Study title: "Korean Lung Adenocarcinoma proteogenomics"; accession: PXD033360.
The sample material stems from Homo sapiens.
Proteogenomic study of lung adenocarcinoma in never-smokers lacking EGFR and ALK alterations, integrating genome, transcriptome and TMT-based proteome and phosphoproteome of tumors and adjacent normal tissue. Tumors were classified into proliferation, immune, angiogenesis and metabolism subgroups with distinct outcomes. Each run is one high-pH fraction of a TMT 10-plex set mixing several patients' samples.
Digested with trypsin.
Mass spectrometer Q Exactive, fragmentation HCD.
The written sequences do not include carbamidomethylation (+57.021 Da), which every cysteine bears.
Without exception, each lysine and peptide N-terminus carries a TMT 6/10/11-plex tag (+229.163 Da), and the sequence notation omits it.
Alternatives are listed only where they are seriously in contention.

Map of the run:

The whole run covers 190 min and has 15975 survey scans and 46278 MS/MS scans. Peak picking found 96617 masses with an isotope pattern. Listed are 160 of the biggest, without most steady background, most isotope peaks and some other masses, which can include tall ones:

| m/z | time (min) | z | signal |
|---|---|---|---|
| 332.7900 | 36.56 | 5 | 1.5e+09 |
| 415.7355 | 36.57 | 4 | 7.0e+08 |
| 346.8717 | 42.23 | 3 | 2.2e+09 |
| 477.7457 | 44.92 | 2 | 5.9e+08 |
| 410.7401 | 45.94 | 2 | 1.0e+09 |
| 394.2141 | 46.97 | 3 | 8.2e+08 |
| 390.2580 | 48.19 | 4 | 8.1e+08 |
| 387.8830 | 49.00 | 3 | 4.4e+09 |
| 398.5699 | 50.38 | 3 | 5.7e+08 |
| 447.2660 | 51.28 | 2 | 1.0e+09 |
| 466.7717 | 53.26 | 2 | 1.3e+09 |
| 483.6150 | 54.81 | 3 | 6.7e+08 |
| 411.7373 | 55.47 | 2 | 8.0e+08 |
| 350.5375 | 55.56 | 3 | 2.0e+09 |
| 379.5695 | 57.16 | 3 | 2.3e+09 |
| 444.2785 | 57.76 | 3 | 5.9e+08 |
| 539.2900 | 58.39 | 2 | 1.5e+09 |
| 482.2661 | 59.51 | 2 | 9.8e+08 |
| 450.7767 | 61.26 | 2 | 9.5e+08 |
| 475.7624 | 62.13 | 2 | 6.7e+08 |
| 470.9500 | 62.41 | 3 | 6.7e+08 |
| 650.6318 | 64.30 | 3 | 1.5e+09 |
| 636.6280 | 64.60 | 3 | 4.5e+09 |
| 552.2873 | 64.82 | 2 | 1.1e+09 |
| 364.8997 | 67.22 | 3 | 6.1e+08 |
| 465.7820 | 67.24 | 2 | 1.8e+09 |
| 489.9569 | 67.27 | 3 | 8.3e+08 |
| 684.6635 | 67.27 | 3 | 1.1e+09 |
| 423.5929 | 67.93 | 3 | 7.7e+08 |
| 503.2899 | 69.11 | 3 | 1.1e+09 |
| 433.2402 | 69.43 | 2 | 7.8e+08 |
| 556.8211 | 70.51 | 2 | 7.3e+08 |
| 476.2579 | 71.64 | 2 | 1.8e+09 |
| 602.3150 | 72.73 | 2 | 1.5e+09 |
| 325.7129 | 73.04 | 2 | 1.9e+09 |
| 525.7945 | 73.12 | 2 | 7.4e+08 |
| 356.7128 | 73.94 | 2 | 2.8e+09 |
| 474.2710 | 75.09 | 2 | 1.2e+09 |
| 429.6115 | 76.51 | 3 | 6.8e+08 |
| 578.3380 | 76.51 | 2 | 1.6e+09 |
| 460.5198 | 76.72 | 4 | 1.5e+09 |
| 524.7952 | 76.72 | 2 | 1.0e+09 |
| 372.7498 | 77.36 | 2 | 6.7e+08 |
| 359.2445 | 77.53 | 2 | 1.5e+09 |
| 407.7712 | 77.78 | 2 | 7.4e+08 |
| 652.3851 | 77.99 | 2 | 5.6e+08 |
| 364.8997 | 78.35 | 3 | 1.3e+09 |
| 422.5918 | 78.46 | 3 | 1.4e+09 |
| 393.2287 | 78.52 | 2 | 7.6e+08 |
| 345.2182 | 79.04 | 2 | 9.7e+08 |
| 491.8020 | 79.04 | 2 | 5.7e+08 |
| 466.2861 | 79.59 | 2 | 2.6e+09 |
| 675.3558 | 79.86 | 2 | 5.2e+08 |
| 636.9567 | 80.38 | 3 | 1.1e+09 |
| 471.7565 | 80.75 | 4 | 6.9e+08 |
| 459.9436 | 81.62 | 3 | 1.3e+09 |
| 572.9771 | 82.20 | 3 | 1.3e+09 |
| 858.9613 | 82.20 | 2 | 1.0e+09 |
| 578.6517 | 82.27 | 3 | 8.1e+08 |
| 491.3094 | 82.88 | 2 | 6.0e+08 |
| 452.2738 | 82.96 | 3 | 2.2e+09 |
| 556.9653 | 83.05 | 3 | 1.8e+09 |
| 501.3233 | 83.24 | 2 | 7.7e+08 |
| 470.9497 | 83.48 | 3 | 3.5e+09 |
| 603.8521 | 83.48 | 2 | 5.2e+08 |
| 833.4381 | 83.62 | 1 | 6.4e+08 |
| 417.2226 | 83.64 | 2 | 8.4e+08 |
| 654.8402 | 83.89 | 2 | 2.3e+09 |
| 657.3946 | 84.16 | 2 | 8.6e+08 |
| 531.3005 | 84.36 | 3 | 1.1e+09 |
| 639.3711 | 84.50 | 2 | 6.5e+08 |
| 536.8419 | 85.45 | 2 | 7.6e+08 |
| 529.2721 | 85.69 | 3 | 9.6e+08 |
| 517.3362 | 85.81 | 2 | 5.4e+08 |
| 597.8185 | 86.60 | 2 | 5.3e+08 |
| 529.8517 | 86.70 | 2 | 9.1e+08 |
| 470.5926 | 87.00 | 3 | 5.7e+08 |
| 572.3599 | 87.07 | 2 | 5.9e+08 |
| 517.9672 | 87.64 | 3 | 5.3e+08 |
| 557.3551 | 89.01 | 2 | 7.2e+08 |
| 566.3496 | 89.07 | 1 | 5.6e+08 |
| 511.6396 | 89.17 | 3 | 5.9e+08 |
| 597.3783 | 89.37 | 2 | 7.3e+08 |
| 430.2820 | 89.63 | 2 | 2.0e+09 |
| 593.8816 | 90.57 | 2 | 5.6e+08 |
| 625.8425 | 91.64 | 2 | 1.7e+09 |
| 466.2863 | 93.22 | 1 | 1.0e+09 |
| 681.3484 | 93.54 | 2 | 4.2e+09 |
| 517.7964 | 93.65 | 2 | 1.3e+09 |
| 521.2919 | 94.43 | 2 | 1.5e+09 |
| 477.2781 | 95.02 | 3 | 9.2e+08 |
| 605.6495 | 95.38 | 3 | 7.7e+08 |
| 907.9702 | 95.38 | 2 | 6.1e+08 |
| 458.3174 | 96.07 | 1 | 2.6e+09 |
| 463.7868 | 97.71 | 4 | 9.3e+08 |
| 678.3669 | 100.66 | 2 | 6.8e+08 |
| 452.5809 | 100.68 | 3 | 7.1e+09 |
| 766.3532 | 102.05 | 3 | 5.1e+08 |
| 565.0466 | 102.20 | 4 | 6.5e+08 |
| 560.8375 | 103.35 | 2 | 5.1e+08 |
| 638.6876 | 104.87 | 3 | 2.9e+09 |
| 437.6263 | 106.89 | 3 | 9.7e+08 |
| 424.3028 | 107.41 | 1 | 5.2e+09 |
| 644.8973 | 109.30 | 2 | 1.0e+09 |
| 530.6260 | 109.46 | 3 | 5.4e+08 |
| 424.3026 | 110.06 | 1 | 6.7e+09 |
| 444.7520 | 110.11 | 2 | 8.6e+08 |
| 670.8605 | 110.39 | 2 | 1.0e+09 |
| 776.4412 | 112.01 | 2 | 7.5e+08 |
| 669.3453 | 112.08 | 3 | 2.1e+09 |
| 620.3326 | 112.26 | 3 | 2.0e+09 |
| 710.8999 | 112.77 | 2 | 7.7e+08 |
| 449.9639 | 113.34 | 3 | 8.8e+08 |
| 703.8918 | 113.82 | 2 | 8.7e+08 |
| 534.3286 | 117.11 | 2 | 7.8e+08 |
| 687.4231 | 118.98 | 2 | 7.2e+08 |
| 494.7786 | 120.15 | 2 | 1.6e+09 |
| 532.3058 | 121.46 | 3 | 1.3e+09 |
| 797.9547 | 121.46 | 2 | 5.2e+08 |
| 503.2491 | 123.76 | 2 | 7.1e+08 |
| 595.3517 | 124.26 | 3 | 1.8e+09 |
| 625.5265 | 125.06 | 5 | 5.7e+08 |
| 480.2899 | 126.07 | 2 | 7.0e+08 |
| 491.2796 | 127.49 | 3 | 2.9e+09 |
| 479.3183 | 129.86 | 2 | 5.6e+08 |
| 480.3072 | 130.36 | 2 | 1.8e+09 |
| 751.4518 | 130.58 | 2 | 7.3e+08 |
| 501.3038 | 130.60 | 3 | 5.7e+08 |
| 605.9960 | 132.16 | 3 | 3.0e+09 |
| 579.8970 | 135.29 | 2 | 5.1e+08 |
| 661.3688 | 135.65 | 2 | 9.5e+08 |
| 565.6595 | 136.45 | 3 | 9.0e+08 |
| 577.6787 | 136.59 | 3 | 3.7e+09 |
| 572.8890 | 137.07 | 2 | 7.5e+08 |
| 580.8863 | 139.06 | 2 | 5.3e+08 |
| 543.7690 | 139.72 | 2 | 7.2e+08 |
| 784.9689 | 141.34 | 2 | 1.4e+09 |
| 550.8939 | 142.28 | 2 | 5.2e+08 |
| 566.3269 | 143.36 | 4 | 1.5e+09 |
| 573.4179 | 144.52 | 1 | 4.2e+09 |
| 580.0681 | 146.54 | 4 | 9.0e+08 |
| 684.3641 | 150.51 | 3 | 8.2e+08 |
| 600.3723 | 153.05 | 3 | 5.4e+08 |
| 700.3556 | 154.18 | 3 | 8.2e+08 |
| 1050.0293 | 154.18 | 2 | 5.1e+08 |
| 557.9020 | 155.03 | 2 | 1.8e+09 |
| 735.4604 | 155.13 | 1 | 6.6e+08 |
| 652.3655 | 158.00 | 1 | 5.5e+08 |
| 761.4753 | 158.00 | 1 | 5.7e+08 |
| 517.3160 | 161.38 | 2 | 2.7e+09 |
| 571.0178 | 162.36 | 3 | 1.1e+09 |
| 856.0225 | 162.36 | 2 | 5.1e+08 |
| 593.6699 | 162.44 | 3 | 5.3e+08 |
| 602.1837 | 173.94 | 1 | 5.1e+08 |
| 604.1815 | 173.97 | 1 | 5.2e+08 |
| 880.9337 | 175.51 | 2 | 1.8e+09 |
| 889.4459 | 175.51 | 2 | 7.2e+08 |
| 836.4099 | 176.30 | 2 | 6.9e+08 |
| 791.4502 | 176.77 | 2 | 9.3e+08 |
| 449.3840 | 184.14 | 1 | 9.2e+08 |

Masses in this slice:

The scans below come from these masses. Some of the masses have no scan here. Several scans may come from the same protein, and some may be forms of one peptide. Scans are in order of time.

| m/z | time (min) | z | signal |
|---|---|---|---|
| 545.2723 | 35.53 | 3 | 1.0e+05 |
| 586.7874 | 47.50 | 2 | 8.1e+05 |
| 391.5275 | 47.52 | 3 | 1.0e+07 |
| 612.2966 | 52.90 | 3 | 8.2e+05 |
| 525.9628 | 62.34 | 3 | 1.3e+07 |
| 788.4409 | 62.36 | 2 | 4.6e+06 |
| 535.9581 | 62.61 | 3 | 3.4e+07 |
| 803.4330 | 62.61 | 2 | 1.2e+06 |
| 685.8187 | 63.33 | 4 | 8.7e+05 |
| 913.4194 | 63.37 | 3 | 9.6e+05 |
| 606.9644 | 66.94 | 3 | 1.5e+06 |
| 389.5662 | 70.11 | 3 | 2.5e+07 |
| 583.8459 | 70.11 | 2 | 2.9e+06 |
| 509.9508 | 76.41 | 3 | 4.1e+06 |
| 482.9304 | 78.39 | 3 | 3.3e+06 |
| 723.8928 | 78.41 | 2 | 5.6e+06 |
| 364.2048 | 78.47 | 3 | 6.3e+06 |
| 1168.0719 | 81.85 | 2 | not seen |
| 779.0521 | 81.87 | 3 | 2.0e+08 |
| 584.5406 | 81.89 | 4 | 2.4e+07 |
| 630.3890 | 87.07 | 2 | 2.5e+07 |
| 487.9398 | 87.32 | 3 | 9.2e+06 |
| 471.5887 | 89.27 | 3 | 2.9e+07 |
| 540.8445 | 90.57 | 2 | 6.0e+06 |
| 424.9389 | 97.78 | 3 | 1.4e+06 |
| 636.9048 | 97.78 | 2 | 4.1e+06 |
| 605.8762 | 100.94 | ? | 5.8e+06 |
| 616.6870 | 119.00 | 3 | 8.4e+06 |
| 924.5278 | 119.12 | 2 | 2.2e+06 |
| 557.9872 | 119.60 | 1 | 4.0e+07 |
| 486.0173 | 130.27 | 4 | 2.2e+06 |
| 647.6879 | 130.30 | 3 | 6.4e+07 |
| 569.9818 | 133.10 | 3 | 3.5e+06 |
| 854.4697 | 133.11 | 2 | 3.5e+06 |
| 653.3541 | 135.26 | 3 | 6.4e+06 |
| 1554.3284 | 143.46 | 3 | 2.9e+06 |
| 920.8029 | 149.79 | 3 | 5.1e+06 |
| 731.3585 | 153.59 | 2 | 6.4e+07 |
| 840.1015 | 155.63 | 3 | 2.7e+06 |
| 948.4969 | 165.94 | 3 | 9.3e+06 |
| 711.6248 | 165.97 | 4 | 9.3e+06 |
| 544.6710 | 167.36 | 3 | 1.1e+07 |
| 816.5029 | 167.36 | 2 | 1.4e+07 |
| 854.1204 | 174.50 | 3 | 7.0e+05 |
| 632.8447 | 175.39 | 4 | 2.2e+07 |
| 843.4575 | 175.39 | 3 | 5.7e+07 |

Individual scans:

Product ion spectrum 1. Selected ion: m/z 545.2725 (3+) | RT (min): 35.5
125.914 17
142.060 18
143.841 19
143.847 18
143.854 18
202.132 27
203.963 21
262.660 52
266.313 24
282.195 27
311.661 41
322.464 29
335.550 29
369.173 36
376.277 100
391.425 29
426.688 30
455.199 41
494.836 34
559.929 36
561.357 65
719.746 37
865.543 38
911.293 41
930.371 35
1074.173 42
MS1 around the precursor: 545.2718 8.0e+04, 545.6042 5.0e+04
Sequence: unidentified

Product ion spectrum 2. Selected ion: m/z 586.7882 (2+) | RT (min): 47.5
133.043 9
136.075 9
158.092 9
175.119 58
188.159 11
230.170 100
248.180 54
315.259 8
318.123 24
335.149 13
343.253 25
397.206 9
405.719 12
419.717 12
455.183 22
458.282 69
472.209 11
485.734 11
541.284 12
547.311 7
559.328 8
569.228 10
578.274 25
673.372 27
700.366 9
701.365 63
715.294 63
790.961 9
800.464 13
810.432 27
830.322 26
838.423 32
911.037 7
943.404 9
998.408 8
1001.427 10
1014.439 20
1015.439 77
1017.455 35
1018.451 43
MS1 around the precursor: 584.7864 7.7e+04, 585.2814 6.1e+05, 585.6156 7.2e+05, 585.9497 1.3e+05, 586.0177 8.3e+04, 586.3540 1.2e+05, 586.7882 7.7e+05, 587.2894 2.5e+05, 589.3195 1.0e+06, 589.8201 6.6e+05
Sequence: LDENHCR
Posterior probability: 99%
Protein: Unconventional myosin-Ig (MYO1G, B0I1T2)
Fragment ions: 230.17 intact tag, 458.28 b(2), 701.37 b(4), 715.29 y(5), 175.12 y(1), 838.42 b(5), 810.43 a(5), 673.37 a(4), 830.32 y(6), 343.25 b(1), 578.27 prec-NH3 2+, 318.12 y(2)-NH3, 455.18 y(3)-NH3, 335.15 y(2), 419.72 b(5) 2+, 472.21 y(3), 569.23 y(4)-NH3, 158.09 y(1)-NH3, 133.04 immonium C(cam), 315.26 a(1), 559.33 a(3)

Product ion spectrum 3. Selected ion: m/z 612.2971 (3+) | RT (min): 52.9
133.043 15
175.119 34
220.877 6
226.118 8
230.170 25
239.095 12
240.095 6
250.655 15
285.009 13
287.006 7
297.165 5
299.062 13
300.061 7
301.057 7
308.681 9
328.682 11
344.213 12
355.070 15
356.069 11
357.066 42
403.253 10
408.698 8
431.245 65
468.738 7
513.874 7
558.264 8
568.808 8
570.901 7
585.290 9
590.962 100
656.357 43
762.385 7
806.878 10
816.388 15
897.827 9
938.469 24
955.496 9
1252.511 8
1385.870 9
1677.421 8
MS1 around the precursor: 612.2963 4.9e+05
Sequence: NSPQCPESM[Oxidation]EVRR
Posterior probability: 90%
Protein: Lipopolysaccharide-responsive and beige-like anchor protein (LRBA, P50851)
Fragment ions: 590.96 prec-CH4SO 3+, 431.25 b(2), 656.36 b(4), 175.12 y(1), 230.17 intact tag, 133.04 immonium C(cam), 816.39 b(5), 344.21 b(1), 403.25 a(2), 955.50 y(8)-CH4SO

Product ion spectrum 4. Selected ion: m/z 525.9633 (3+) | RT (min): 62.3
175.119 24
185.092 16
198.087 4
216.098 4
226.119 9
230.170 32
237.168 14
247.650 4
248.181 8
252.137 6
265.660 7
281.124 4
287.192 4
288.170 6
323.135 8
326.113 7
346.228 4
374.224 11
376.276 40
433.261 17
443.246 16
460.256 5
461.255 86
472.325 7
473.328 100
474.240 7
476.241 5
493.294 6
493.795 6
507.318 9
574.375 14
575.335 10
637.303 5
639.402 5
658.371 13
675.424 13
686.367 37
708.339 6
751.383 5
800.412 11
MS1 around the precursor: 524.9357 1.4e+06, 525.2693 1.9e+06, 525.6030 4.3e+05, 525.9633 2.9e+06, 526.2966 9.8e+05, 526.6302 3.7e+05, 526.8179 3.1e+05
Sequence: GSSPQNTTTPK
Posterior probability: 99%
Protein: Inverted formin-2 (INF2, Q27J81)
Fragment ions: 473.33 y(2), 461.26 b(3), 376.28 y(1), 686.37 b(5), 230.17 intact tag, 433.26 a(3), 185.09 int(SP), 443.25 b(3)-H2O, 237.17 y(2) 2+, 574.38 y(3), 675.42 y(4), 658.37 a(5), 374.22 b(2), 800.41 b(6), 226.12 int(PQ), 346.23 a(2), 287.19 b(1), 198.09 int(NT-H2O), 216.10 int(NT)

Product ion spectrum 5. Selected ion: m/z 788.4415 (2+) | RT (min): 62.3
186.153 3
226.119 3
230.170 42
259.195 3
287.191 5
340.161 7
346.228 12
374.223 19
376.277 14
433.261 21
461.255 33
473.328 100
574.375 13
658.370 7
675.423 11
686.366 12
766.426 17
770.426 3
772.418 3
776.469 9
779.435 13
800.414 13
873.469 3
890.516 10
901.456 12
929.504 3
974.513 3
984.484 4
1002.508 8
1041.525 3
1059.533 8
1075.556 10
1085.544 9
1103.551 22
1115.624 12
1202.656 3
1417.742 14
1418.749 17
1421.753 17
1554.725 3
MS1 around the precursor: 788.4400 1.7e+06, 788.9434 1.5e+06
Same neutral mass as scan 4, in a different charge state and at about the same time. The peaks in common include that scan's b(2), b(3), b(5), b(6), y(1), y(2), y(3) and y(4).
Sequence: GSSPQNTTTPK
Posterior probability: 99%
Protein: Inverted formin-2 (INF2, Q27J81)
Fragment ions: 473.33 y(2), 230.17 intact tag, 461.26 b(3), 1103.55 b(9), 433.26 a(3), 374.22 b(2), 376.28 y(1), 574.38 y(3), 779.44 prec-H2O 2+, 800.41 b(6), 346.23 a(2), 686.37 b(5), 1115.62 y(8), 901.46 b(7), 675.42 y(4), 890.52 y(6), 1075.56 a(9), 776.47 y(5), 1085.54 b(9)-H2O, 1002.51 b(8), 340.16 int(PQN), 658.37 a(5), 287.19 b(1), 259.20 a(1), 974.51 a(8), 1202.66 y(9), 226.12 int(PQ), 772.42 a(6)

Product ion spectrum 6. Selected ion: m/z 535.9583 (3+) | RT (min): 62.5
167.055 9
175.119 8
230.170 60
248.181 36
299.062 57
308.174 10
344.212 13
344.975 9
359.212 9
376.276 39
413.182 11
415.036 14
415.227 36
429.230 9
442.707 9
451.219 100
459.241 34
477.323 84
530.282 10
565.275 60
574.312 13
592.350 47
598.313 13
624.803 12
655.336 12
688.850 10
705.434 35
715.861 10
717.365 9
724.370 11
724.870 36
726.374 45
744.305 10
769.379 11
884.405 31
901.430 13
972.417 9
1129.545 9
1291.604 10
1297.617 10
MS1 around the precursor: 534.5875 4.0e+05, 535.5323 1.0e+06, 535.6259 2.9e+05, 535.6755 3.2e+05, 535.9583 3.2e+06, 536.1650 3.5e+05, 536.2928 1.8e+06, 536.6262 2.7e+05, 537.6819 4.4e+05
Sequence: NDRGNDLDTK
Posterior probability: 99%
Protein: Lipopolysaccharide-responsive and beige-like anchor protein (LRBA, P50851)
Fragment ions: 451.22 b(6) 2+, 477.32 y(2), 565.28 b(8) 2+, 230.17 intact tag, 592.35 y(3), 376.28 y(1), 705.43 y(4), 459.24 b(2), 884.41 b(6)-NH3, 901.43 b(6), 574.31 y(8) 2+, 598.31 b(3)-NH3, 344.21 b(1), 655.34 b(4)-NH3, 769.38 b(5)-NH3, 308.17 b(3) 2+, 530.28 prec-NH3 3+, 442.71 b(6)-NH3 2+, 1129.55 b(8)

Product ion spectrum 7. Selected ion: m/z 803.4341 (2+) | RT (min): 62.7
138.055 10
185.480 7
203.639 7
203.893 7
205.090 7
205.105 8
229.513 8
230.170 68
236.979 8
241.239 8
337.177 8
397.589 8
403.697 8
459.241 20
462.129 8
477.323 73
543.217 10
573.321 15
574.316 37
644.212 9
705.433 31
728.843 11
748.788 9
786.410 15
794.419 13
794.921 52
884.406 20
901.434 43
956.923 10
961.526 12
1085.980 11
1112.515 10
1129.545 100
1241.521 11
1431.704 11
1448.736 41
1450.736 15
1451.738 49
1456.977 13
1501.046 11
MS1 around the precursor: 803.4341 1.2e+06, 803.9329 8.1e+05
The same neutral mass as scan 6, in a different charge state and at about the same time. Recurring here: that scan's b(2), b(6), b(8), y(2), y(4) and y(8) 2+.
Sequence: NDRGNDLDTK
Posterior probability: 90%
Protein: Lipopolysaccharide-responsive and beige-like anchor protein (LRBA, P50851)
Fragment ions: 1129.55 b(8), 477.32 y(2), 230.17 intact tag, 794.92 prec-NH3 2+, 901.43 b(6), 574.32 y(8) 2+, 705.43 y(4), 459.24 b(2), 884.41 b(6)-NH3, 786.41 b(5), 794.42 prec-H2O 2+, 1112.52 b(8)-NH3

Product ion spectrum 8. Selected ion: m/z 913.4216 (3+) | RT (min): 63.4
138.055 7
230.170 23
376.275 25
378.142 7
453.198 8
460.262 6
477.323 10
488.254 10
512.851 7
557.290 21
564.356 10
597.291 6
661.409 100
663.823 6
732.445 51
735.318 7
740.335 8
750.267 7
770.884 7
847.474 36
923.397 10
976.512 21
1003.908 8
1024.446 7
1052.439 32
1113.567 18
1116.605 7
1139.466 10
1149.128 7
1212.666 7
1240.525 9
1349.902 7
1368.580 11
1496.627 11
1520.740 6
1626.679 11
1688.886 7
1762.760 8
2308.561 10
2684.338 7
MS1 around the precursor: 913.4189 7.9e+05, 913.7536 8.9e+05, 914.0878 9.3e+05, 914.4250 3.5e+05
Sequence: EECSSTESTQQEHEDAPSTK
Posterior probability: 99%
Protein: Pleckstrin homology-like domain family B member 1 (PHLDB1, Q86UU1)
Fragment ions: 661.41 y(4), 732.45 y(5), 847.47 y(6), 1052.44 b(7), 376.28 y(1), 230.17 intact tag, 557.29 y(8) 2+, 976.51 y(7), 1113.57 y(8), 1496.63 b(11), 1368.58 b(10), 488.25 b(2), 1139.47 b(8), 923.40 b(6), 564.36 y(3), 477.32 y(2), 1240.53 b(9), 1003.91 b(15) 2+, 735.32 b(4), 1024.45 a(7), 460.26 a(2)

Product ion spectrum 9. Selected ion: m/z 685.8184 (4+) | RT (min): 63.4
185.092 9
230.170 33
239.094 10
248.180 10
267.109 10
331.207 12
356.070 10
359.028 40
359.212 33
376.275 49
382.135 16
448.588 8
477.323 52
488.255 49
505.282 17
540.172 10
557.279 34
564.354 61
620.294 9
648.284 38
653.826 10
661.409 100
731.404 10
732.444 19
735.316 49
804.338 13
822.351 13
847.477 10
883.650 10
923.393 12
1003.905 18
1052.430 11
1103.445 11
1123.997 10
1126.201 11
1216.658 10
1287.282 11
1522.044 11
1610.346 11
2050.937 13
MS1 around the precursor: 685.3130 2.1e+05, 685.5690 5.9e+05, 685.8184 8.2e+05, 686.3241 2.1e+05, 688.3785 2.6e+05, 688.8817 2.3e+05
Sequence: EECSSTESTQQEHEDAPSTK at M+2
Posterior probability: 99%
Protein: Pleckstrin homology-like domain family B member 1 (PHLDB1, Q86UU1)
Fragment ions: 661.41 y(4), 564.35 y(3), 477.32 y(2), 488.26 b(2), 376.28 y(1), 735.32 b(4), 648.28 b(3), 230.17 intact tag, 359.21 b(1), 732.44 y(5), 1003.91 b(15) 2+, 382.14 int(HED), 822.35 b(5), 804.34 b(5)-H2O, 923.39 b(6), 331.21 y(4) 2+, 1052.43 b(7), 847.48 y(6), 267.11 int(EH), 185.09 int(PS), 620.29 a(3)

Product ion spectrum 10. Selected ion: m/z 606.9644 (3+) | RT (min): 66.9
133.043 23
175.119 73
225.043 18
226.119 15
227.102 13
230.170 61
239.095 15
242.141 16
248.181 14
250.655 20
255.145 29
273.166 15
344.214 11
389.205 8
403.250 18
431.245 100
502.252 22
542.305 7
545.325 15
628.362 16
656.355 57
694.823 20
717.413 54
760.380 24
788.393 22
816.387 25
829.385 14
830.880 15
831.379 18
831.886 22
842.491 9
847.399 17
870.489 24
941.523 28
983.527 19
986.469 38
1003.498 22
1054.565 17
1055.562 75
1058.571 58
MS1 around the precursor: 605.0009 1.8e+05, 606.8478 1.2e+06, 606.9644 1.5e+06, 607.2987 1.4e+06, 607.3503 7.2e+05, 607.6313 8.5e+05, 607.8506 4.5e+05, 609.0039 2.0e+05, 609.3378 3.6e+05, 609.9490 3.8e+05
Relative to scan 3, this peptide measures about 16.00 Da lighter. Shared peaks include that scan's b(1), b(2), b(4), b(5) and y(1).
Sequence: NSPQCPESMEVRR
Posterior probability: 99%
Protein: Lipopolysaccharide-responsive and beige-like anchor protein (LRBA, P50851)
Fragment ions: 431.25 b(2), 175.12 y(1), 230.17 intact tag, 656.36 b(4), 986.47 y(8)-NH3, 816.39 b(5), 760.38 y(6)-NH3, 133.04 immonium C(cam), 1003.50 y(8), 502.25 y(8) 2+, 788.39 a(5), 694.82 y(11) 2+, 403.25 a(2), 628.36 a(4), 344.21 b(1), 389.21 y(6) 2+, 542.31 y(4)-NH3

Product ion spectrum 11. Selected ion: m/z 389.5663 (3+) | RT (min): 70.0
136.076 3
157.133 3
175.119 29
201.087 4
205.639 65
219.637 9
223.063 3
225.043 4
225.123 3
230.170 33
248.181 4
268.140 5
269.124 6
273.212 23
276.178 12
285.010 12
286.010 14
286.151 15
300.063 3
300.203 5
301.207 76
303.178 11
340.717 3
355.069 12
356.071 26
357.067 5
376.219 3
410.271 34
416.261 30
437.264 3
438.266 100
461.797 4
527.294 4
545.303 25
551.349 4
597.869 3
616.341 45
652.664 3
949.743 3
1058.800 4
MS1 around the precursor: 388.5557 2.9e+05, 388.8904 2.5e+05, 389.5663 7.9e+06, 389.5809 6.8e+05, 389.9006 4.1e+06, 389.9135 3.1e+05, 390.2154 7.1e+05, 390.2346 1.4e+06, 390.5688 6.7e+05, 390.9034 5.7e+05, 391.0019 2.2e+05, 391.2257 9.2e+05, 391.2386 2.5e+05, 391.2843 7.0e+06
Sequence: AHLAELQR
Posterior probability: 99%
Protein: Unconventional myosin-Ig (MYO1G, B0I1T2)
Fragment ions: 438.27 b(2), 301.21 b(1), 616.34 y(5), 410.27 a(2), 230.17 intact tag, 416.26 y(3), 175.12 y(1), 545.30 y(4), 273.21 a(1), 286.15 y(2)-NH3, 276.18 b(3) 2+, 303.18 y(2), 219.64 b(2) 2+, 551.35 b(3), 527.29 y(4)-H2O, 201.09 int(AE), 376.22 b(5) 2+

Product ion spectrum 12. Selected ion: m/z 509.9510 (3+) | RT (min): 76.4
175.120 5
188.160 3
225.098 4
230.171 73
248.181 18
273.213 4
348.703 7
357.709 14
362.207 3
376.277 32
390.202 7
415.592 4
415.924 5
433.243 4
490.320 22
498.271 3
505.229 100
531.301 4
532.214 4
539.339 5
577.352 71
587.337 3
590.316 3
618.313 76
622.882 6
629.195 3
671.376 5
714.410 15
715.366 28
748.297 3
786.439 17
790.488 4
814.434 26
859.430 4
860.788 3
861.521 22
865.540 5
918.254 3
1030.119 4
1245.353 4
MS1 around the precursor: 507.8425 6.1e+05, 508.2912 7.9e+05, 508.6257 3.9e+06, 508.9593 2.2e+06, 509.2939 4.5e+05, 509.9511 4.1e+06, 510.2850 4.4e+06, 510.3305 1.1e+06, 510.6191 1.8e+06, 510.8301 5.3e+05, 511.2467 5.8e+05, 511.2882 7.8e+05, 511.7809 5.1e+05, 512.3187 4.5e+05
Sequence: CDLPVHSNK
Posterior probability: 99%
Protein: Matrin-3 (MATR3, P43243)
Fragment ions: 505.23 b(2), 618.31 b(3), 230.17 intact tag, 577.35 y(3), 376.28 y(1), 715.37 b(4), 814.43 b(5), 490.32 y(2), 786.44 a(5), 714.41 y(4), 357.71 y(4) 2+, 348.70 y(4)-H2O 2+, 390.20 b(1), 225.10 int(HS), 362.21 a(1), 590.32 a(3)

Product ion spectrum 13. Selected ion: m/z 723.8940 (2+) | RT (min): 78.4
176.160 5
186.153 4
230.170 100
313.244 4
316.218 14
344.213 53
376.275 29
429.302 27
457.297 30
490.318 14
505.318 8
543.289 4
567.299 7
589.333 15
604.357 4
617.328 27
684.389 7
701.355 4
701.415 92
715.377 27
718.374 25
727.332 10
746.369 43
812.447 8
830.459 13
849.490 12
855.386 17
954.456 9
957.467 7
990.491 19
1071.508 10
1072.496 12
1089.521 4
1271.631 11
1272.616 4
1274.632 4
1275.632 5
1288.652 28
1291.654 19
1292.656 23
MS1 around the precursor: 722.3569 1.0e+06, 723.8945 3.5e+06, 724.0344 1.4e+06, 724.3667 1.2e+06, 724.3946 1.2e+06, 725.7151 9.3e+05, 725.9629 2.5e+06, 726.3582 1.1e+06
Sequence: NLCEPNNK
Posterior probability: 99%
Protein: Serotransferrin (TF, P02787)
Fragment ions: 230.17 intact tag, 701.42 y(4), 344.21 b(1), 746.37 b(4), 457.30 b(2), 376.28 y(1), 715.38 prec-NH3 2+, 617.33 b(3), 429.30 a(2), 718.37 a(4), 990.49 y(6), 589.33 a(3), 316.22 a(1), 490.32 y(2), 830.46 y(5), 1071.51 b(7), 812.45 y(5)-H2O, 957.47 b(6), 684.39 y(4)-NH3, 543.29 y(7)-H2O 2+, 604.36 y(3)

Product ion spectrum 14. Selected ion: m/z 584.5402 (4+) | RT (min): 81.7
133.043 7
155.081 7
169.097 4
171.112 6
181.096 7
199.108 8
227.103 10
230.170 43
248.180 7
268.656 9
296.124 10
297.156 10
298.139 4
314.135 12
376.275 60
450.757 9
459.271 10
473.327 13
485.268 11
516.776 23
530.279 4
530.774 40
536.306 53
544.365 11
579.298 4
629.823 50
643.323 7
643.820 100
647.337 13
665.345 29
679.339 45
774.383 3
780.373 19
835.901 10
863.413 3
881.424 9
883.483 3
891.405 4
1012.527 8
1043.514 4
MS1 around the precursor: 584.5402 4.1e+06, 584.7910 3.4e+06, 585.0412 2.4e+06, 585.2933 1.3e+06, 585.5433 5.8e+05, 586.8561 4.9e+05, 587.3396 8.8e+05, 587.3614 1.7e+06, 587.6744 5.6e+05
Sequence: NLREGTCPEAPTDECK
Posterior probability: 99%
Protein: Serotransferrin (TF, P02787)
Fragment ions: 643.82 b(9) 2+, 376.28 y(1), 536.31 y(2), 679.34 b(10) 2+, 230.17 intact tag, 530.77 b(7) 2+, 665.35 y(3), 780.37 y(4), 647.34 y(3)-H2O, 314.14 int(PTD), 835.90 b(13) 2+, 296.12 int(PTD-H2O), 227.10 int(PE), 881.42 y(5), 450.76 b(6) 2+, 268.66 y(2) 2+, 199.11 int(PT), 133.04 immonium C(cam), 181.10 int(PT-H2O), 171.11 int(PT-CO), 579.30 b(8) 2+, 1043.51 b(7)-NH3, 169.10 int(AP), 298.14 int(PEA), 883.48 b(6)-NH3, 863.41 y(5)-H2O

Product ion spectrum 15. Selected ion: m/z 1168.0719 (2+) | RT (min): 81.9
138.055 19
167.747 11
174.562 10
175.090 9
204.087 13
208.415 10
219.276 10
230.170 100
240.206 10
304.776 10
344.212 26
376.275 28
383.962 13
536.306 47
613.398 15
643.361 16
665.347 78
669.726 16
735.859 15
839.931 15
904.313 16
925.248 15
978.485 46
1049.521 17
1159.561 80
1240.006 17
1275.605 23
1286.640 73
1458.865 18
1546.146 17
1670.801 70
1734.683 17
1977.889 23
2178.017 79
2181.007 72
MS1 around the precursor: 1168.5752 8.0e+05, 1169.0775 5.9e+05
Same neutral mass as scan 14, in a different charge state and at about the same time. The peaks in common include that scan's y(1), y(2) and y(3).
Sequence: NLREGTCPEAPTDECK
Posterior probability: 99%
Protein: Serotransferrin (TF, P02787)
Fragment ions: 230.17 intact tag, 1159.56 prec-NH3 2+, 665.35 y(3), 1286.64 b(9), 1670.80 b(13), 536.31 y(2), 978.49 y(6), 376.28 y(1), 344.21 b(1), 1275.61 y(9), 1049.52 y(7), 613.40 b(3)

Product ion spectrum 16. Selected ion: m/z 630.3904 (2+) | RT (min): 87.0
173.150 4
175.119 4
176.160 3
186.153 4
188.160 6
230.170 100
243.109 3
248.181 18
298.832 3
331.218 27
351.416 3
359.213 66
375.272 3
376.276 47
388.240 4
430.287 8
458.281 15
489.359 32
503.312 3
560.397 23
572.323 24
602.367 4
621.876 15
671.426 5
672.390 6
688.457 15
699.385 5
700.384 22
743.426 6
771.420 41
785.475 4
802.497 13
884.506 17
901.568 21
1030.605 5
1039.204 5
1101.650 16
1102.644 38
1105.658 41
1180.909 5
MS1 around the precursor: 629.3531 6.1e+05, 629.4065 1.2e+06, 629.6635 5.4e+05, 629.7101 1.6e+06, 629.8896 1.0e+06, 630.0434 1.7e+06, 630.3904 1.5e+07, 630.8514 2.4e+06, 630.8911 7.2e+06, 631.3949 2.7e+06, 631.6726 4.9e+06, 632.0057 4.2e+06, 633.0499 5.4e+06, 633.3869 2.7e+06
Sequence: EVNQALK
Posterior probability: 99%
Protein: RUN and FYVE domain-containing protein 1 (RUFY1, Q96T51)
Fragment ions: 230.17 intact tag, 359.21 b(1), 376.28 y(1), 771.42 b(5), 489.36 y(2), 331.22 a(1), 572.32 b(3), 560.40 y(3), 700.38 b(4), 901.57 y(6), 884.51 b(6), 688.46 y(4), 458.28 b(2), 621.88 prec-NH3 2+, 802.50 y(5), 430.29 a(2), 672.39 a(4), 743.43 a(5), 671.43 y(4)-NH3, 785.48 y(5)-NH3, 243.11 int(NQ)

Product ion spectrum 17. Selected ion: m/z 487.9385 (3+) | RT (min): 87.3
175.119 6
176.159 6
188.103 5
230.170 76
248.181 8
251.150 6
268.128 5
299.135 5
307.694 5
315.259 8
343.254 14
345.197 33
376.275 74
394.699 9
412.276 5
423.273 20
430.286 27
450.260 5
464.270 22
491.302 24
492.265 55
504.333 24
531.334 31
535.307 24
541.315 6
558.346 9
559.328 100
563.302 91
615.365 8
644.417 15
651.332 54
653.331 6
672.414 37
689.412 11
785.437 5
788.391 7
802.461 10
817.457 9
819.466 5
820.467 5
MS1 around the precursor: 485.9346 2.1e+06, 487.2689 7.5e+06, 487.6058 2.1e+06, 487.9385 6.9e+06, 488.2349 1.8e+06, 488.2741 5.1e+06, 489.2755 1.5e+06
Sequence: DFAPP[Oxidation]GQQK
Posterior probability: 90%
Protein: Voltage-gated monoatomic cation channel TMEM109 (TMEM109, Q9BVC6)
Fragment ions: 563.30 b(3), 230.17 intact tag, 376.28 y(1), 492.27 b(2), 345.20 b(1), 504.33 y(2), 535.31 a(3), 464.27 a(2), 689.41 y(4), 802.46 y(5), 615.37 y(3)-NH3, 785.44 y(5)-NH3, 268.13 int(PP[Oxidation]G), 299.14 int(P[Oxidation]GQ), 450.26 y(6) 2+

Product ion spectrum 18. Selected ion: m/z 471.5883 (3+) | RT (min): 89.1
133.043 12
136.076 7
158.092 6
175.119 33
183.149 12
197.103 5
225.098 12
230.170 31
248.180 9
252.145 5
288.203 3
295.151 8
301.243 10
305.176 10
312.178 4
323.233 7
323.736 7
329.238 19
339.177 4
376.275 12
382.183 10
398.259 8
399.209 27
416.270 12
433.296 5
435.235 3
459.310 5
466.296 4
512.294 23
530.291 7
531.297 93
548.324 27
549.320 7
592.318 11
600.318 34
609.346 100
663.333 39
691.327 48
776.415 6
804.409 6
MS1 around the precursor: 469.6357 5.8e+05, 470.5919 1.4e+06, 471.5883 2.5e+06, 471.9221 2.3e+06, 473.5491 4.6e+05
Sequence: VSDCIPLSHR
Posterior probability: 99%
Protein: Unconventional myosin-Ig (MYO1G, B0I1T2)
Fragment ions: 609.35 y(5), 531.30 b(3), 691.33 b(4), 663.33 a(4), 175.12 y(1), 230.17 intact tag, 399.21 y(3), 512.29 y(4), 329.24 b(1), 416.27 b(2), 225.10 int(SH), 133.04 immonium C(cam), 592.32 y(5)-NH3, 301.24 a(1), 382.18 y(3)-NH3, 305.18 y(5) 2+, 295.15 y(2)-NH3, 398.26 b(2)-H2O, 776.42 a(5), 158.09 y(1)-NH3, 804.41 b(5), 197.10 int(SH-CO), 312.18 y(2), 435.24 int(PLSH)

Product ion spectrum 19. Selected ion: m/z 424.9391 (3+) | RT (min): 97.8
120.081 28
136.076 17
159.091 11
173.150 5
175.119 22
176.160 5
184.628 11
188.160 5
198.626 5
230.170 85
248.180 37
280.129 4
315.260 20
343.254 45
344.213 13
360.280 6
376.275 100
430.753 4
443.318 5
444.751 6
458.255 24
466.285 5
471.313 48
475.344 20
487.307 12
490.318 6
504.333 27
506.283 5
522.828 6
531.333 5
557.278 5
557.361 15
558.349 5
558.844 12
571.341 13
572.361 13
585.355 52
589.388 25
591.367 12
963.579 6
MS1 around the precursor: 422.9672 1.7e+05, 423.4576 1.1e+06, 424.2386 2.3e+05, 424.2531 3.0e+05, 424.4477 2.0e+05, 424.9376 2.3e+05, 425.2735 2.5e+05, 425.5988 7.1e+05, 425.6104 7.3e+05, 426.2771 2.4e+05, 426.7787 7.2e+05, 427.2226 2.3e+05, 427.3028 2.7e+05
Sequence: IQNVNVK
Posterior probability: 90%
Protein: Protein ELYS (AHCTF1, Q8WYP5)
Fragment ions: 376.28 y(1), 230.17 intact tag, 585.36 b(3), 471.31 b(2), 343.25 b(1), 589.39 y(3), 475.34 y(2), 315.26 a(1), 557.36 a(3), 572.36 y(3)-NH3, 443.32 a(2)

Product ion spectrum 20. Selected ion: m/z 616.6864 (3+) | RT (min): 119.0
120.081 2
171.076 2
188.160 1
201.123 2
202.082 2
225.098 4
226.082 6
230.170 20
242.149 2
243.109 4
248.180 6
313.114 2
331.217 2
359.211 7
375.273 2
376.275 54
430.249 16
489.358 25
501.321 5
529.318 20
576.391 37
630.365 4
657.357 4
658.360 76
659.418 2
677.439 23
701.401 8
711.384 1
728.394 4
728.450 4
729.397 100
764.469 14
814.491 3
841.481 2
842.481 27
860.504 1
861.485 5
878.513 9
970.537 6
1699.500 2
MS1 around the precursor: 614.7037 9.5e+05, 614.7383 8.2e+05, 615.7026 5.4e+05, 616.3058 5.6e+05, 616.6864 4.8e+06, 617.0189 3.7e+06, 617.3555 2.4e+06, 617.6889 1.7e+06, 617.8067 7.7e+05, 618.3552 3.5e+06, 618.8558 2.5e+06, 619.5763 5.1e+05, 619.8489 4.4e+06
Sequence: EAVEAIQNSTSIK
Posterior probability: 99%
Protein: Cullin-4B (CUL4B, Q13620)
Fragment ions: 729.40 b(5), 658.36 b(4), 376.28 y(1), 576.39 y(3), 842.48 b(6), 489.36 y(2), 677.44 y(4), 529.32 b(3), 230.17 intact tag, 430.25 b(2), 764.47 y(5), 878.51 y(6), 701.40 a(5), 359.21 b(1), 970.54 b(7), 861.49 y(6)-NH3, 501.32 a(3), 243.11 int(QN), 630.37 a(4), 814.49 a(6), 242.15 int(IQ), 202.08 int(NS), 331.22 a(1), 201.12 int(SI), 860.50 y(6)-H2O, 711.38 b(5)-H2O

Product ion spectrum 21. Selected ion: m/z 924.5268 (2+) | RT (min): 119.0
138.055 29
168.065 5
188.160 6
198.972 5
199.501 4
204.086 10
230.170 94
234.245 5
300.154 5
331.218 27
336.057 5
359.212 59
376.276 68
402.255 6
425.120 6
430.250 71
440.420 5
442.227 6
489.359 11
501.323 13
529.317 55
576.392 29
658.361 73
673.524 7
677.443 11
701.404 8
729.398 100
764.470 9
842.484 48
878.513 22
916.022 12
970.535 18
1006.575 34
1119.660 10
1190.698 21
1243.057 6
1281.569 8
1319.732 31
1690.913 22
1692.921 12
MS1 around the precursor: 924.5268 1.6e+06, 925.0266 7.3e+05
The same neutral mass as scan 20, in a different charge state and at about the same time. Recurring here: scan 20's b(6), b(7), y(1), y(2), y(3), y(4), y(5) and y(6).
Sequence: EAVEAIQNSTSIK
Posterior probability: 99%
Protein: Cullin-4B (CUL4B, Q13620)
Fragment ions: 729.40 b(5), 230.17 intact tag, 658.36 b(4), 430.25 b(2), 376.28 y(1), 359.21 b(1), 529.32 b(3), 842.48 b(6), 1006.58 y(7), 1319.73 y(10), 576.39 y(3), 331.22 a(1), 878.51 y(6), 1190.70 y(9), 970.54 b(7), 501.32 a(3), 916.02 prec-NH3 2+, 677.44 y(4), 489.36 y(2), 1119.66 y(8), 764.47 y(5), 701.40 a(5), 402.26 a(2), 442.23 int(EAIQ), 300.15 int(AVE)

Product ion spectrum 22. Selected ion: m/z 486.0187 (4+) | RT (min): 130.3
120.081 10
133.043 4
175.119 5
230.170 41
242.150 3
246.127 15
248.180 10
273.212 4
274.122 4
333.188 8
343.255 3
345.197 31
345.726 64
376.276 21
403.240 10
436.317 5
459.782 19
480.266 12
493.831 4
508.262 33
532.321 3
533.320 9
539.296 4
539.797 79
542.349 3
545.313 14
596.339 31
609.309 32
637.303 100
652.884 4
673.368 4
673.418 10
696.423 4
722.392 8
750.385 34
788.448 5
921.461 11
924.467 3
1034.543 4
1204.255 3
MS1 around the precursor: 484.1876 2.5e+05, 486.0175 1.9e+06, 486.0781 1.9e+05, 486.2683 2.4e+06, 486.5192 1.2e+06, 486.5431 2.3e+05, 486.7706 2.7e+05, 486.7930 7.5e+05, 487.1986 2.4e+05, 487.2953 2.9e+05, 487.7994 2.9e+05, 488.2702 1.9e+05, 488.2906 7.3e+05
Sequence: DYELLCLDGTRK
Posterior probability: 99%
Protein: Serotransferrin (TF, P02787)
Fragment ions: 637.30 b(3), 539.80 y(7) 2+, 345.73 y(4) 2+, 230.17 intact tag, 750.39 b(4), 508.26 b(2), 609.31 a(3), 596.34 y(8) 2+, 345.20 b(1), 376.28 y(1), 459.78 y(6) 2+, 246.13 int(LC-CO), 480.27 a(2), 673.42 y(4)-NH3, 403.24 y(5) 2+, 722.39 a(4), 788.45 y(5)-NH3, 274.12 int(LC), 652.88 y(9) 2+, 133.04 immonium C(cam)

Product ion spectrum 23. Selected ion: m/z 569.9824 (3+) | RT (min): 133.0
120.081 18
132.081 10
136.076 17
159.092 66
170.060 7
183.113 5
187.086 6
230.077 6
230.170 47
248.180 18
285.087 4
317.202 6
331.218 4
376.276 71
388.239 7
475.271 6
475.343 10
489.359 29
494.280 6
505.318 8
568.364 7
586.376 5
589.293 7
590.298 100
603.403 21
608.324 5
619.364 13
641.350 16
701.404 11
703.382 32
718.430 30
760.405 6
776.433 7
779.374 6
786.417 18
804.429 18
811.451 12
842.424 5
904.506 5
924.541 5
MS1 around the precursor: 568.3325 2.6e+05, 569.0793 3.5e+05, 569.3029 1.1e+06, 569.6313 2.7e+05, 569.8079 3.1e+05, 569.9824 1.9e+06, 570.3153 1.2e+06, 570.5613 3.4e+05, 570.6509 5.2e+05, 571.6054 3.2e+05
Sequence: SASDLTWDNLK
Posterior probability: 99%
Protein: Serotransferrin (TF, P02787)
Fragment ions: 590.30 b(4), 376.28 y(1), 159.09 immonium W, 230.17 intact tag, 703.38 b(5), 718.43 y(4), 489.36 y(2), 603.40 y(3), 786.42 b(6)-H2O, 804.43 b(6), 701.40 y(4)-NH3, 388.24 b(2), 776.43 a(6), 494.28 y(6)-H2O 2+, 475.27 b(3), 230.08 int(DN), 317.20 b(1), 586.38 y(3)-NH3, 904.51 y(5)

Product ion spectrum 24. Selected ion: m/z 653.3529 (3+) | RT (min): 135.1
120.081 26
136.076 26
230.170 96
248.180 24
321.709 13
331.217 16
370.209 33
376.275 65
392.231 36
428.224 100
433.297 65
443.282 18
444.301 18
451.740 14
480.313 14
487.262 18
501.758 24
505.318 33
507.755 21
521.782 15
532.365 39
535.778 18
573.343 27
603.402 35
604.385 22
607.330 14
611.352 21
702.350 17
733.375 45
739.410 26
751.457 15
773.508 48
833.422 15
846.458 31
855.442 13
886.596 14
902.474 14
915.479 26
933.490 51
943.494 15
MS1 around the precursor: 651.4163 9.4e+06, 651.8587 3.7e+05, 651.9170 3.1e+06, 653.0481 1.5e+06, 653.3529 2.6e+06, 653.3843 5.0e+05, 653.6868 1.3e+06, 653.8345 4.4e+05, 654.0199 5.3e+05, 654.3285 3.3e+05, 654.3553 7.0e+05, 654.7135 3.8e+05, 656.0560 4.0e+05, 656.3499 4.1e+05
Sequence: HIMQYIAAVTNPSQR
Posterior probability: 99%
Protein: Unconventional myosin-Ig (MYO1G, B0I1T2)
Fragment ions: 230.17 intact tag, 370.21 b(4) 2+, 739.41 b(4), 136.08 immonium Y, 611.35 b(3), 487.26 y(4), 702.35 y(6), 943.49 y(9), 451.74 b(5) 2+, 480.31 b(2), 902.47 b(5)

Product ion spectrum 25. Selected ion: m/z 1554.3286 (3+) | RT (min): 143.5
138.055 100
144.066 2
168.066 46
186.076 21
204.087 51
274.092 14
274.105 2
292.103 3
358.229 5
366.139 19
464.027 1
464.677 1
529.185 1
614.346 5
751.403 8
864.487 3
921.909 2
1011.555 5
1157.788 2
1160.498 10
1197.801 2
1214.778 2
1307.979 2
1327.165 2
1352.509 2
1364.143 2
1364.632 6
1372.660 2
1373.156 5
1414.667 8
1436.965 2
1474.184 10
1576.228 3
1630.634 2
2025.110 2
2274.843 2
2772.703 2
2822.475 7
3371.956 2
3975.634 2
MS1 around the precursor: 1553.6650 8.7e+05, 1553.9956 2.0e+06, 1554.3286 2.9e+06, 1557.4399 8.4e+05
Sequence: unassigned

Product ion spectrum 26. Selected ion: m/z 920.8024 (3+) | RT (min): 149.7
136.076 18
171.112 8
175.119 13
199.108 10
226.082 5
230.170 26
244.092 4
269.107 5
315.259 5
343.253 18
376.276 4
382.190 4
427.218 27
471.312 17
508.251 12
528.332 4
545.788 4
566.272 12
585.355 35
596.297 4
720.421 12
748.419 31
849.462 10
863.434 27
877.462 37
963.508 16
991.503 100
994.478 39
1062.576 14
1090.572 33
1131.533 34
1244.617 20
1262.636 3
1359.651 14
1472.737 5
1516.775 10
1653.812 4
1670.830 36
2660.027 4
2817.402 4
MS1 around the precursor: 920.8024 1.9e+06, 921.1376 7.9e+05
Sequence: IQGGYENVPTIDIHMNQIGFER
Posterior probability: 99%
Protein: Procollagen-lysine,2-oxoglutarate 5-dioxygenase 1 (PLOD1, Q02809)
Fragment ions: 991.50 b(7), 994.48 y(8), 877.46 b(6), 1670.83 y(14), 585.36 b(4), 1131.53 y(9), 1090.57 b(8), 748.42 b(5), 863.43 y(7), 427.22 int(PTID), 230.17 intact tag, 1244.62 y(10), 343.25 b(1), 136.08 immonium Y, 471.31 b(2), 963.51 a(7), 1062.58 a(8), 1359.65 y(11), 175.12 y(1), 566.27 y(9) 2+, 720.42 a(5), 508.25 y(4), 1516.78 b(12), 849.46 a(6), 199.11 int(PT), 171.11 int(IG), 269.11 int(HM), 315.26 a(1), 1472.74 y(12), 226.08 int(EN-H2O), 382.19 int(IHM), 528.33 b(3), 1653.81 y(14)-NH3, 244.09 int(EN)

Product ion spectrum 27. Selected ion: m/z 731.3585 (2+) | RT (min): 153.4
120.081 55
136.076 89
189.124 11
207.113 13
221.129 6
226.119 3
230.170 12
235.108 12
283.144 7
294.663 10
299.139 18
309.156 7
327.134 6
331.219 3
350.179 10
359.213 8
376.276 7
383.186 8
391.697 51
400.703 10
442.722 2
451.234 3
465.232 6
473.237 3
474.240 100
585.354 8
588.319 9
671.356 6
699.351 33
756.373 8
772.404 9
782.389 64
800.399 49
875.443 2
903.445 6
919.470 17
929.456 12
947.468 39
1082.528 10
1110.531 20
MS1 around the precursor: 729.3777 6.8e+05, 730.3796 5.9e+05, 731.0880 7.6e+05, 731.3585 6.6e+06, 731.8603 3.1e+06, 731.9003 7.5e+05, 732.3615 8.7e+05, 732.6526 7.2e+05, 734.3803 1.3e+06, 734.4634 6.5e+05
Sequence: EDPQTFYYAV
Posterior probability: 99%
Protein: Serotransferrin (TF, P02787)
Fragment ions: 474.24 b(2), 136.08 immonium Y, 782.39 b(5)-H2O, 120.08 immonium F, 800.40 b(5), 947.47 b(6), 699.35 b(4), 1110.53 b(7), 299.14 int(YY-CO), 919.47 a(6), 207.11 int(YA-CO), 235.11 int(YA), 929.46 b(6)-H2O, 230.17 intact tag, 189.12 y(2), 772.40 a(5), 359.21 b(1), 327.13 int(YY), 671.36 a(4), 226.12 int(PQ), 331.22 a(1)

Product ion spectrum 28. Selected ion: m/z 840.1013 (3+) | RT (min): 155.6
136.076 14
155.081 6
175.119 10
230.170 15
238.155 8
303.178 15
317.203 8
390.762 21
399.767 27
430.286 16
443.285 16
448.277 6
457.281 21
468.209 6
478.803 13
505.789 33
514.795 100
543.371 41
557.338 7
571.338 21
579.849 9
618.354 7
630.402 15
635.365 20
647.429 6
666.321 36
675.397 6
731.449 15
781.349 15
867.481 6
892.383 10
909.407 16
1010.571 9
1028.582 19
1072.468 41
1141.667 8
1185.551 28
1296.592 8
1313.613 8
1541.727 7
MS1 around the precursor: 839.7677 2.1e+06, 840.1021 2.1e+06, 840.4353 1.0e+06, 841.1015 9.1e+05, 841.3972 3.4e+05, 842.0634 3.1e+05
Sequence: SLLSM[Oxidation]LSDLQIYQDSFEQR
Posterior probability: 90%
Protein: Cullin-4B (CUL4B, Q13620)
Fragment ions: 1072.47 y(8), 543.37 b(3), 666.32 y(5), 1185.55 y(9), 1028.58 b(8)-CH4SO, 430.29 b(2), 909.41 y(7), 230.17 intact tag, 630.40 b(4), 303.18 y(2), 781.35 y(6), 136.08 immonium Y, 175.12 y(1), 892.38 y(7)-NH3, 1141.67 b(9)-CH4SO, 1313.61 y(10), 317.20 b(1), 1296.59 y(10)-NH3, 1541.73 y(12)

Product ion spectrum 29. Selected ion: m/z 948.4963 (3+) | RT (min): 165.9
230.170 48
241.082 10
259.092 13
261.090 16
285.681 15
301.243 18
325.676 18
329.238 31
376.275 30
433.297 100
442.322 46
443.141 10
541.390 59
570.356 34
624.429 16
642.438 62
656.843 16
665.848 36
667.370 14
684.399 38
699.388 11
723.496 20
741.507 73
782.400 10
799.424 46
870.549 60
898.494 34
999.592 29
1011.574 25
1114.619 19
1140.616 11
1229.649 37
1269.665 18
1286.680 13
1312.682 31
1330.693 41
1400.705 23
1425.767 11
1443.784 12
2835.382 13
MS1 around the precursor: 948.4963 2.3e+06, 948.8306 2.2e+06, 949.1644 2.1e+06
Sequence: VLVTVEEDDTIMEELVDNHGK
Posterior probability: 99%
Protein: N-acetylneuraminate-9-phosphate synthase (NANS, Q9NR45)
Fragment ions: 433.30 y(2), 741.51 b(5), 642.44 b(4), 870.55 b(6), 541.39 b(3), 230.17 intact tag, 442.32 b(2), 799.42 y(5), 1330.69 b(10), 684.40 y(4), 1229.65 b(9), 898.49 y(6), 570.36 y(3), 329.24 b(1), 1312.68 b(10)-H2O, 376.28 y(1), 999.59 b(7), 1011.57 y(7), 1400.71 y(10), 723.50 b(5)-H2O, 1114.62 b(8), 301.24 a(1), 1269.67 y(9), 261.09 int(ME), 624.43 b(4)-H2O, 285.68 y(3) 2+, 667.37 y(4)-NH3, 259.09 int(EE), 1443.78 b(11), 1140.62 y(8), 1425.77 b(11)-H2O, 241.08 int(EE-H2O), 782.40 y(5)-NH3

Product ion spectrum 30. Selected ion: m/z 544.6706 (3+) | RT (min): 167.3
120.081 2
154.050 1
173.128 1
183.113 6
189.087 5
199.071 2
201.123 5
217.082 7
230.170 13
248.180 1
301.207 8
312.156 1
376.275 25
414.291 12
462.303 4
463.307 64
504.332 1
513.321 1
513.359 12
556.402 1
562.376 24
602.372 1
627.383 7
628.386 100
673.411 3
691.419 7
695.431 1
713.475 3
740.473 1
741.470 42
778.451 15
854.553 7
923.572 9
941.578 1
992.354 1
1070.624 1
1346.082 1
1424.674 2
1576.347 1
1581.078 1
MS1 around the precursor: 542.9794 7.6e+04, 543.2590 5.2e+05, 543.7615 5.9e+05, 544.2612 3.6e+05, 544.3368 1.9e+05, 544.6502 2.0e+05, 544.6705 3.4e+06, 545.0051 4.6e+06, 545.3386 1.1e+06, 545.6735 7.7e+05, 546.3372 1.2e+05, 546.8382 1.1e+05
Sequence: ALVDILSEVSK
Posterior probability: 99%
Protein: Myb-binding protein 1A (MYBBP1A, Q9BQG0)
Fragment ions: 628.39 b(4), 463.31 y(2), 741.47 b(5), 376.28 y(1), 562.38 y(3), 778.45 y(5), 230.17 intact tag, 414.29 b(2), 513.36 b(3), 923.57 b(7)-H2O, 301.21 b(1), 217.08 int(SE), 691.42 y(4), 854.55 b(6), 183.11 int(LS-H2O), 201.12 int(LS), 189.09 int(SE-CO), 713.48 a(5), 673.41 y(4)-H2O, 199.07 int(SE-H2O), 1070.62 b(8), 173.13 int(LS-CO), 941.58 b(7)

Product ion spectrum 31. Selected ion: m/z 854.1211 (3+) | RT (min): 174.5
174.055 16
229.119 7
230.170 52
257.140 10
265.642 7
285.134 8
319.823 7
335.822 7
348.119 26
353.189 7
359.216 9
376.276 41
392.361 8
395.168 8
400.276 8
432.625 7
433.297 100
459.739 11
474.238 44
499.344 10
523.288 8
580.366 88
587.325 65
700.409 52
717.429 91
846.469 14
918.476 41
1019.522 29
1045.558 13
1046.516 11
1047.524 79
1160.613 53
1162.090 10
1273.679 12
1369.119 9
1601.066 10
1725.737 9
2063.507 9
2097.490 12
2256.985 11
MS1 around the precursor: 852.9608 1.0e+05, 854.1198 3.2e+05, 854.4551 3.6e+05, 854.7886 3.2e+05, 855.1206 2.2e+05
Sequence: EDLIW[Dioxidation]ELLNQAQEHFGK
Posterior probability: 90%
Protein: Serotransferrin (TF, P02787)
Fragment ions: 433.30 y(2), 717.43 y(4), 580.37 y(3), 1047.52 b(6), 587.33 b(3), 1160.61 b(7), 700.41 b(4), 230.17 intact tag, 474.24 b(2), 376.28 y(1), 918.48 b(5), 1019.52 a(6), 348.12 int(W[Dioxidation]E), 846.47 y(5), 1045.56 y(7), 1273.68 b(8), 257.14 int(HF-CO), 359.22 b(1), 285.13 int(HF), 523.29 y(7) 2+, 395.17 int(QEH), 229.12 int(DL)

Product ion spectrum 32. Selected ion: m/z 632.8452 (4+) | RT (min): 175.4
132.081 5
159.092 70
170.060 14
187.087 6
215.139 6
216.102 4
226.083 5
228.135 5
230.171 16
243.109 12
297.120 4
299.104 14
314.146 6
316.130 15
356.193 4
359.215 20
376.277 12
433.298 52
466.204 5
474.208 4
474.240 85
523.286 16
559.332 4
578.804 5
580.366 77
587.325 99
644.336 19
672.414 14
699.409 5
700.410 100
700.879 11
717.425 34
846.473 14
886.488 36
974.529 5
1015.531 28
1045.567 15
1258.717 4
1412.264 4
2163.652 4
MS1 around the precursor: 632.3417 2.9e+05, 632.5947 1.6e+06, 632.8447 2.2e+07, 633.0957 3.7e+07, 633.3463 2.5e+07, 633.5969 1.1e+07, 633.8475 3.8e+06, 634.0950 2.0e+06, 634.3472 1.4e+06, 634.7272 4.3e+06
Compared with scan 31, the neutral mass is about 31.99 Da lighter. Shared peaks include that scan's b(4), y(1), y(2), y(3), y(4), y(5), y(7) and y(7) 2+. Shifted by that mass: that scan's b(5) to 886.49, b(6) to 1015.53.
Sequence: EDLIWELLNQAQEHFGK
Posterior probability: 99%
Protein: Serotransferrin (TF, P02787)
Fragment ions: 700.41 b(4), 587.33 b(3), 474.24 b(2), 580.37 y(3), 159.09 immonium W, 433.30 y(2), 886.49 b(5), 717.43 y(4), 1015.53 b(6), 359.22 b(1), 644.34 y(9) 2+, 523.29 y(7) 2+, 230.17 intact tag, 1045.57 y(7), 316.13 int(WE), 846.47 y(5), 672.41 a(4), 243.11 int(NQ), 376.28 y(1), 700.88 y(10) 2+, 314.15 int(NQA), 228.14 int(LN), 578.80 y(8)-NH3 2+, 974.53 y(6), 466.20 int(AQEH), 559.33 a(3), 356.19 int(LNQ)

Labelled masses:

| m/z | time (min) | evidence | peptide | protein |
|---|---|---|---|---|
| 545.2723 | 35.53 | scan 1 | unknown | - |
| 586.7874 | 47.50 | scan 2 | LDENHCR | MYO1G |
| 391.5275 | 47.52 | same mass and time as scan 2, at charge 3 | LDENHCR | MYO1G |
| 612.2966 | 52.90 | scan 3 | NSPQCPESM[Oxidation]EVRR | LRBA |
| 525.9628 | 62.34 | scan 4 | GSSPQNTTTPK | INF2 |
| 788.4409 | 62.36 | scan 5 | GSSPQNTTTPK | INF2 |
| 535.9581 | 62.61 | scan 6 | NDRGNDLDTK | LRBA |
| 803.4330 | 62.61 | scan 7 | NDRGNDLDTK | LRBA |
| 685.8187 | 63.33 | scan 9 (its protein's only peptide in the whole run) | EECSSTESTQQEHEDAPSTK at M+2 | PHLDB1 (rests on one peptide) |
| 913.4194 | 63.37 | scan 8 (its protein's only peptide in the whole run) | EECSSTESTQQEHEDAPSTK | PHLDB1 (rests on one peptide) |
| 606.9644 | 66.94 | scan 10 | NSPQCPESMEVRR | LRBA |
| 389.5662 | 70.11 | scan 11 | AHLAELQR | MYO1G |
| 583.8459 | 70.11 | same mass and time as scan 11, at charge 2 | AHLAELQR | MYO1G |
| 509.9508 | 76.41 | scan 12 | CDLPVHSNK | MATR3 |
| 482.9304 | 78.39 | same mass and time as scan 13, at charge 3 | NLCEPNNK | TF |
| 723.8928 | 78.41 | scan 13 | NLCEPNNK | TF |
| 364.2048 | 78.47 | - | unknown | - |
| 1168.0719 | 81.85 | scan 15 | NLREGTCPEAPTDECK | TF |
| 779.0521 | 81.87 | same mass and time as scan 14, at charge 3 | NLREGTCPEAPTDECK | TF |
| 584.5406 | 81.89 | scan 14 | NLREGTCPEAPTDECK | TF |
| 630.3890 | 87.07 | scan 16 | EVNQALK | RUFY1 |
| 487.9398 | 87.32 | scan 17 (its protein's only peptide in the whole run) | DFAPP[Oxidation]GQQK | TMEM109 (rests on one peptide) |
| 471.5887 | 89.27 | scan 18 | VSDCIPLSHR | MYO1G |
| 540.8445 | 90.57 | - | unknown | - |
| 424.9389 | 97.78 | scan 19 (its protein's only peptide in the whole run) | IQNVNVK | AHCTF1 (rests on one peptide) |
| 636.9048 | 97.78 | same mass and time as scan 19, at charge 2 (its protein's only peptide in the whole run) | IQNVNVK | AHCTF1 (rests on one peptide) |
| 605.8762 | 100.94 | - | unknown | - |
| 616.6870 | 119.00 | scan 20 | EAVEAIQNSTSIK | CUL4B |
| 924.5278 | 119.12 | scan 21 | EAVEAIQNSTSIK | CUL4B |
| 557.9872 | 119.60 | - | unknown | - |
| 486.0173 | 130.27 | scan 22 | DYELLCLDGTRK | TF |
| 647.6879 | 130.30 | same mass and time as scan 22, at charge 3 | DYELLCLDGTRK | TF |
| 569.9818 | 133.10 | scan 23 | SASDLTWDNLK | TF |
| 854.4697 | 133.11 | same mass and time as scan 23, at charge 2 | SASDLTWDNLK | TF |
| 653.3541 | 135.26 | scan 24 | HIMQYIAAVTNPSQR | MYO1G |
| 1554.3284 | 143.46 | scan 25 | unknown | - |
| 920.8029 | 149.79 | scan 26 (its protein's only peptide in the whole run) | IQGGYENVPTIDIHMNQIGFER | PLOD1 (rests on one peptide) |
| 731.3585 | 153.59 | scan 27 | EDPQTFYYAV | TF |
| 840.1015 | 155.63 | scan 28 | SLLSM[Oxidation]LSDLQIYQDSFEQR | CUL4B |
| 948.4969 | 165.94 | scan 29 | VLVTVEEDDTIMEELVDNHGK | NANS |
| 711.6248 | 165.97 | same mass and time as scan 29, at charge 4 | VLVTVEEDDTIMEELVDNHGK | NANS |
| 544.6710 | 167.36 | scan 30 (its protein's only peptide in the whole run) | ALVDILSEVSK | MYBBP1A (rests on one peptide) |
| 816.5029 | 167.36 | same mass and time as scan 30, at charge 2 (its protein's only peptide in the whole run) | ALVDILSEVSK | MYBBP1A (rests on one peptide) |
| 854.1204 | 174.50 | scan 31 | EDLIW[Dioxidation]ELLNQAQEHFGK | TF |
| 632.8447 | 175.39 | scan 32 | EDLIWELLNQAQEHFGK | TF |
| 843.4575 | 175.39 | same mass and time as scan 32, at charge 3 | EDLIWELLNQAQEHFGK | TF |

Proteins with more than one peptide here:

- Scans 2, 11, 18 and 24: 4 peptides of Unconventional myosin-Ig (MYO1G, B0I1T2). These scans cover residues 114-128, 613-619, 750-757 and 976-985 of its 1018 residues.
- Scans 3, 6, 7 and 10: 2 peptides of Lipopolysaccharide-responsive and beige-like anchor protein (LRBA, P50851). These scans cover residues 828-840 and 1656-1665 of its 2863 residues.
- Scans 13, 14, 15, 22, 23, 27, 31 and 32: 6 peptides of Serotransferrin (TF, P02787). These scans cover residues 108-117, 279-295, 344-359, 454-464, 523-530 and 577-588 of its 698 residues.
- Scans 20, 21 and 28: 2 peptides of Cullin-4B (CUL4B, Q13620). These scans cover residues 222-234 and 370-388 of its 913 residues.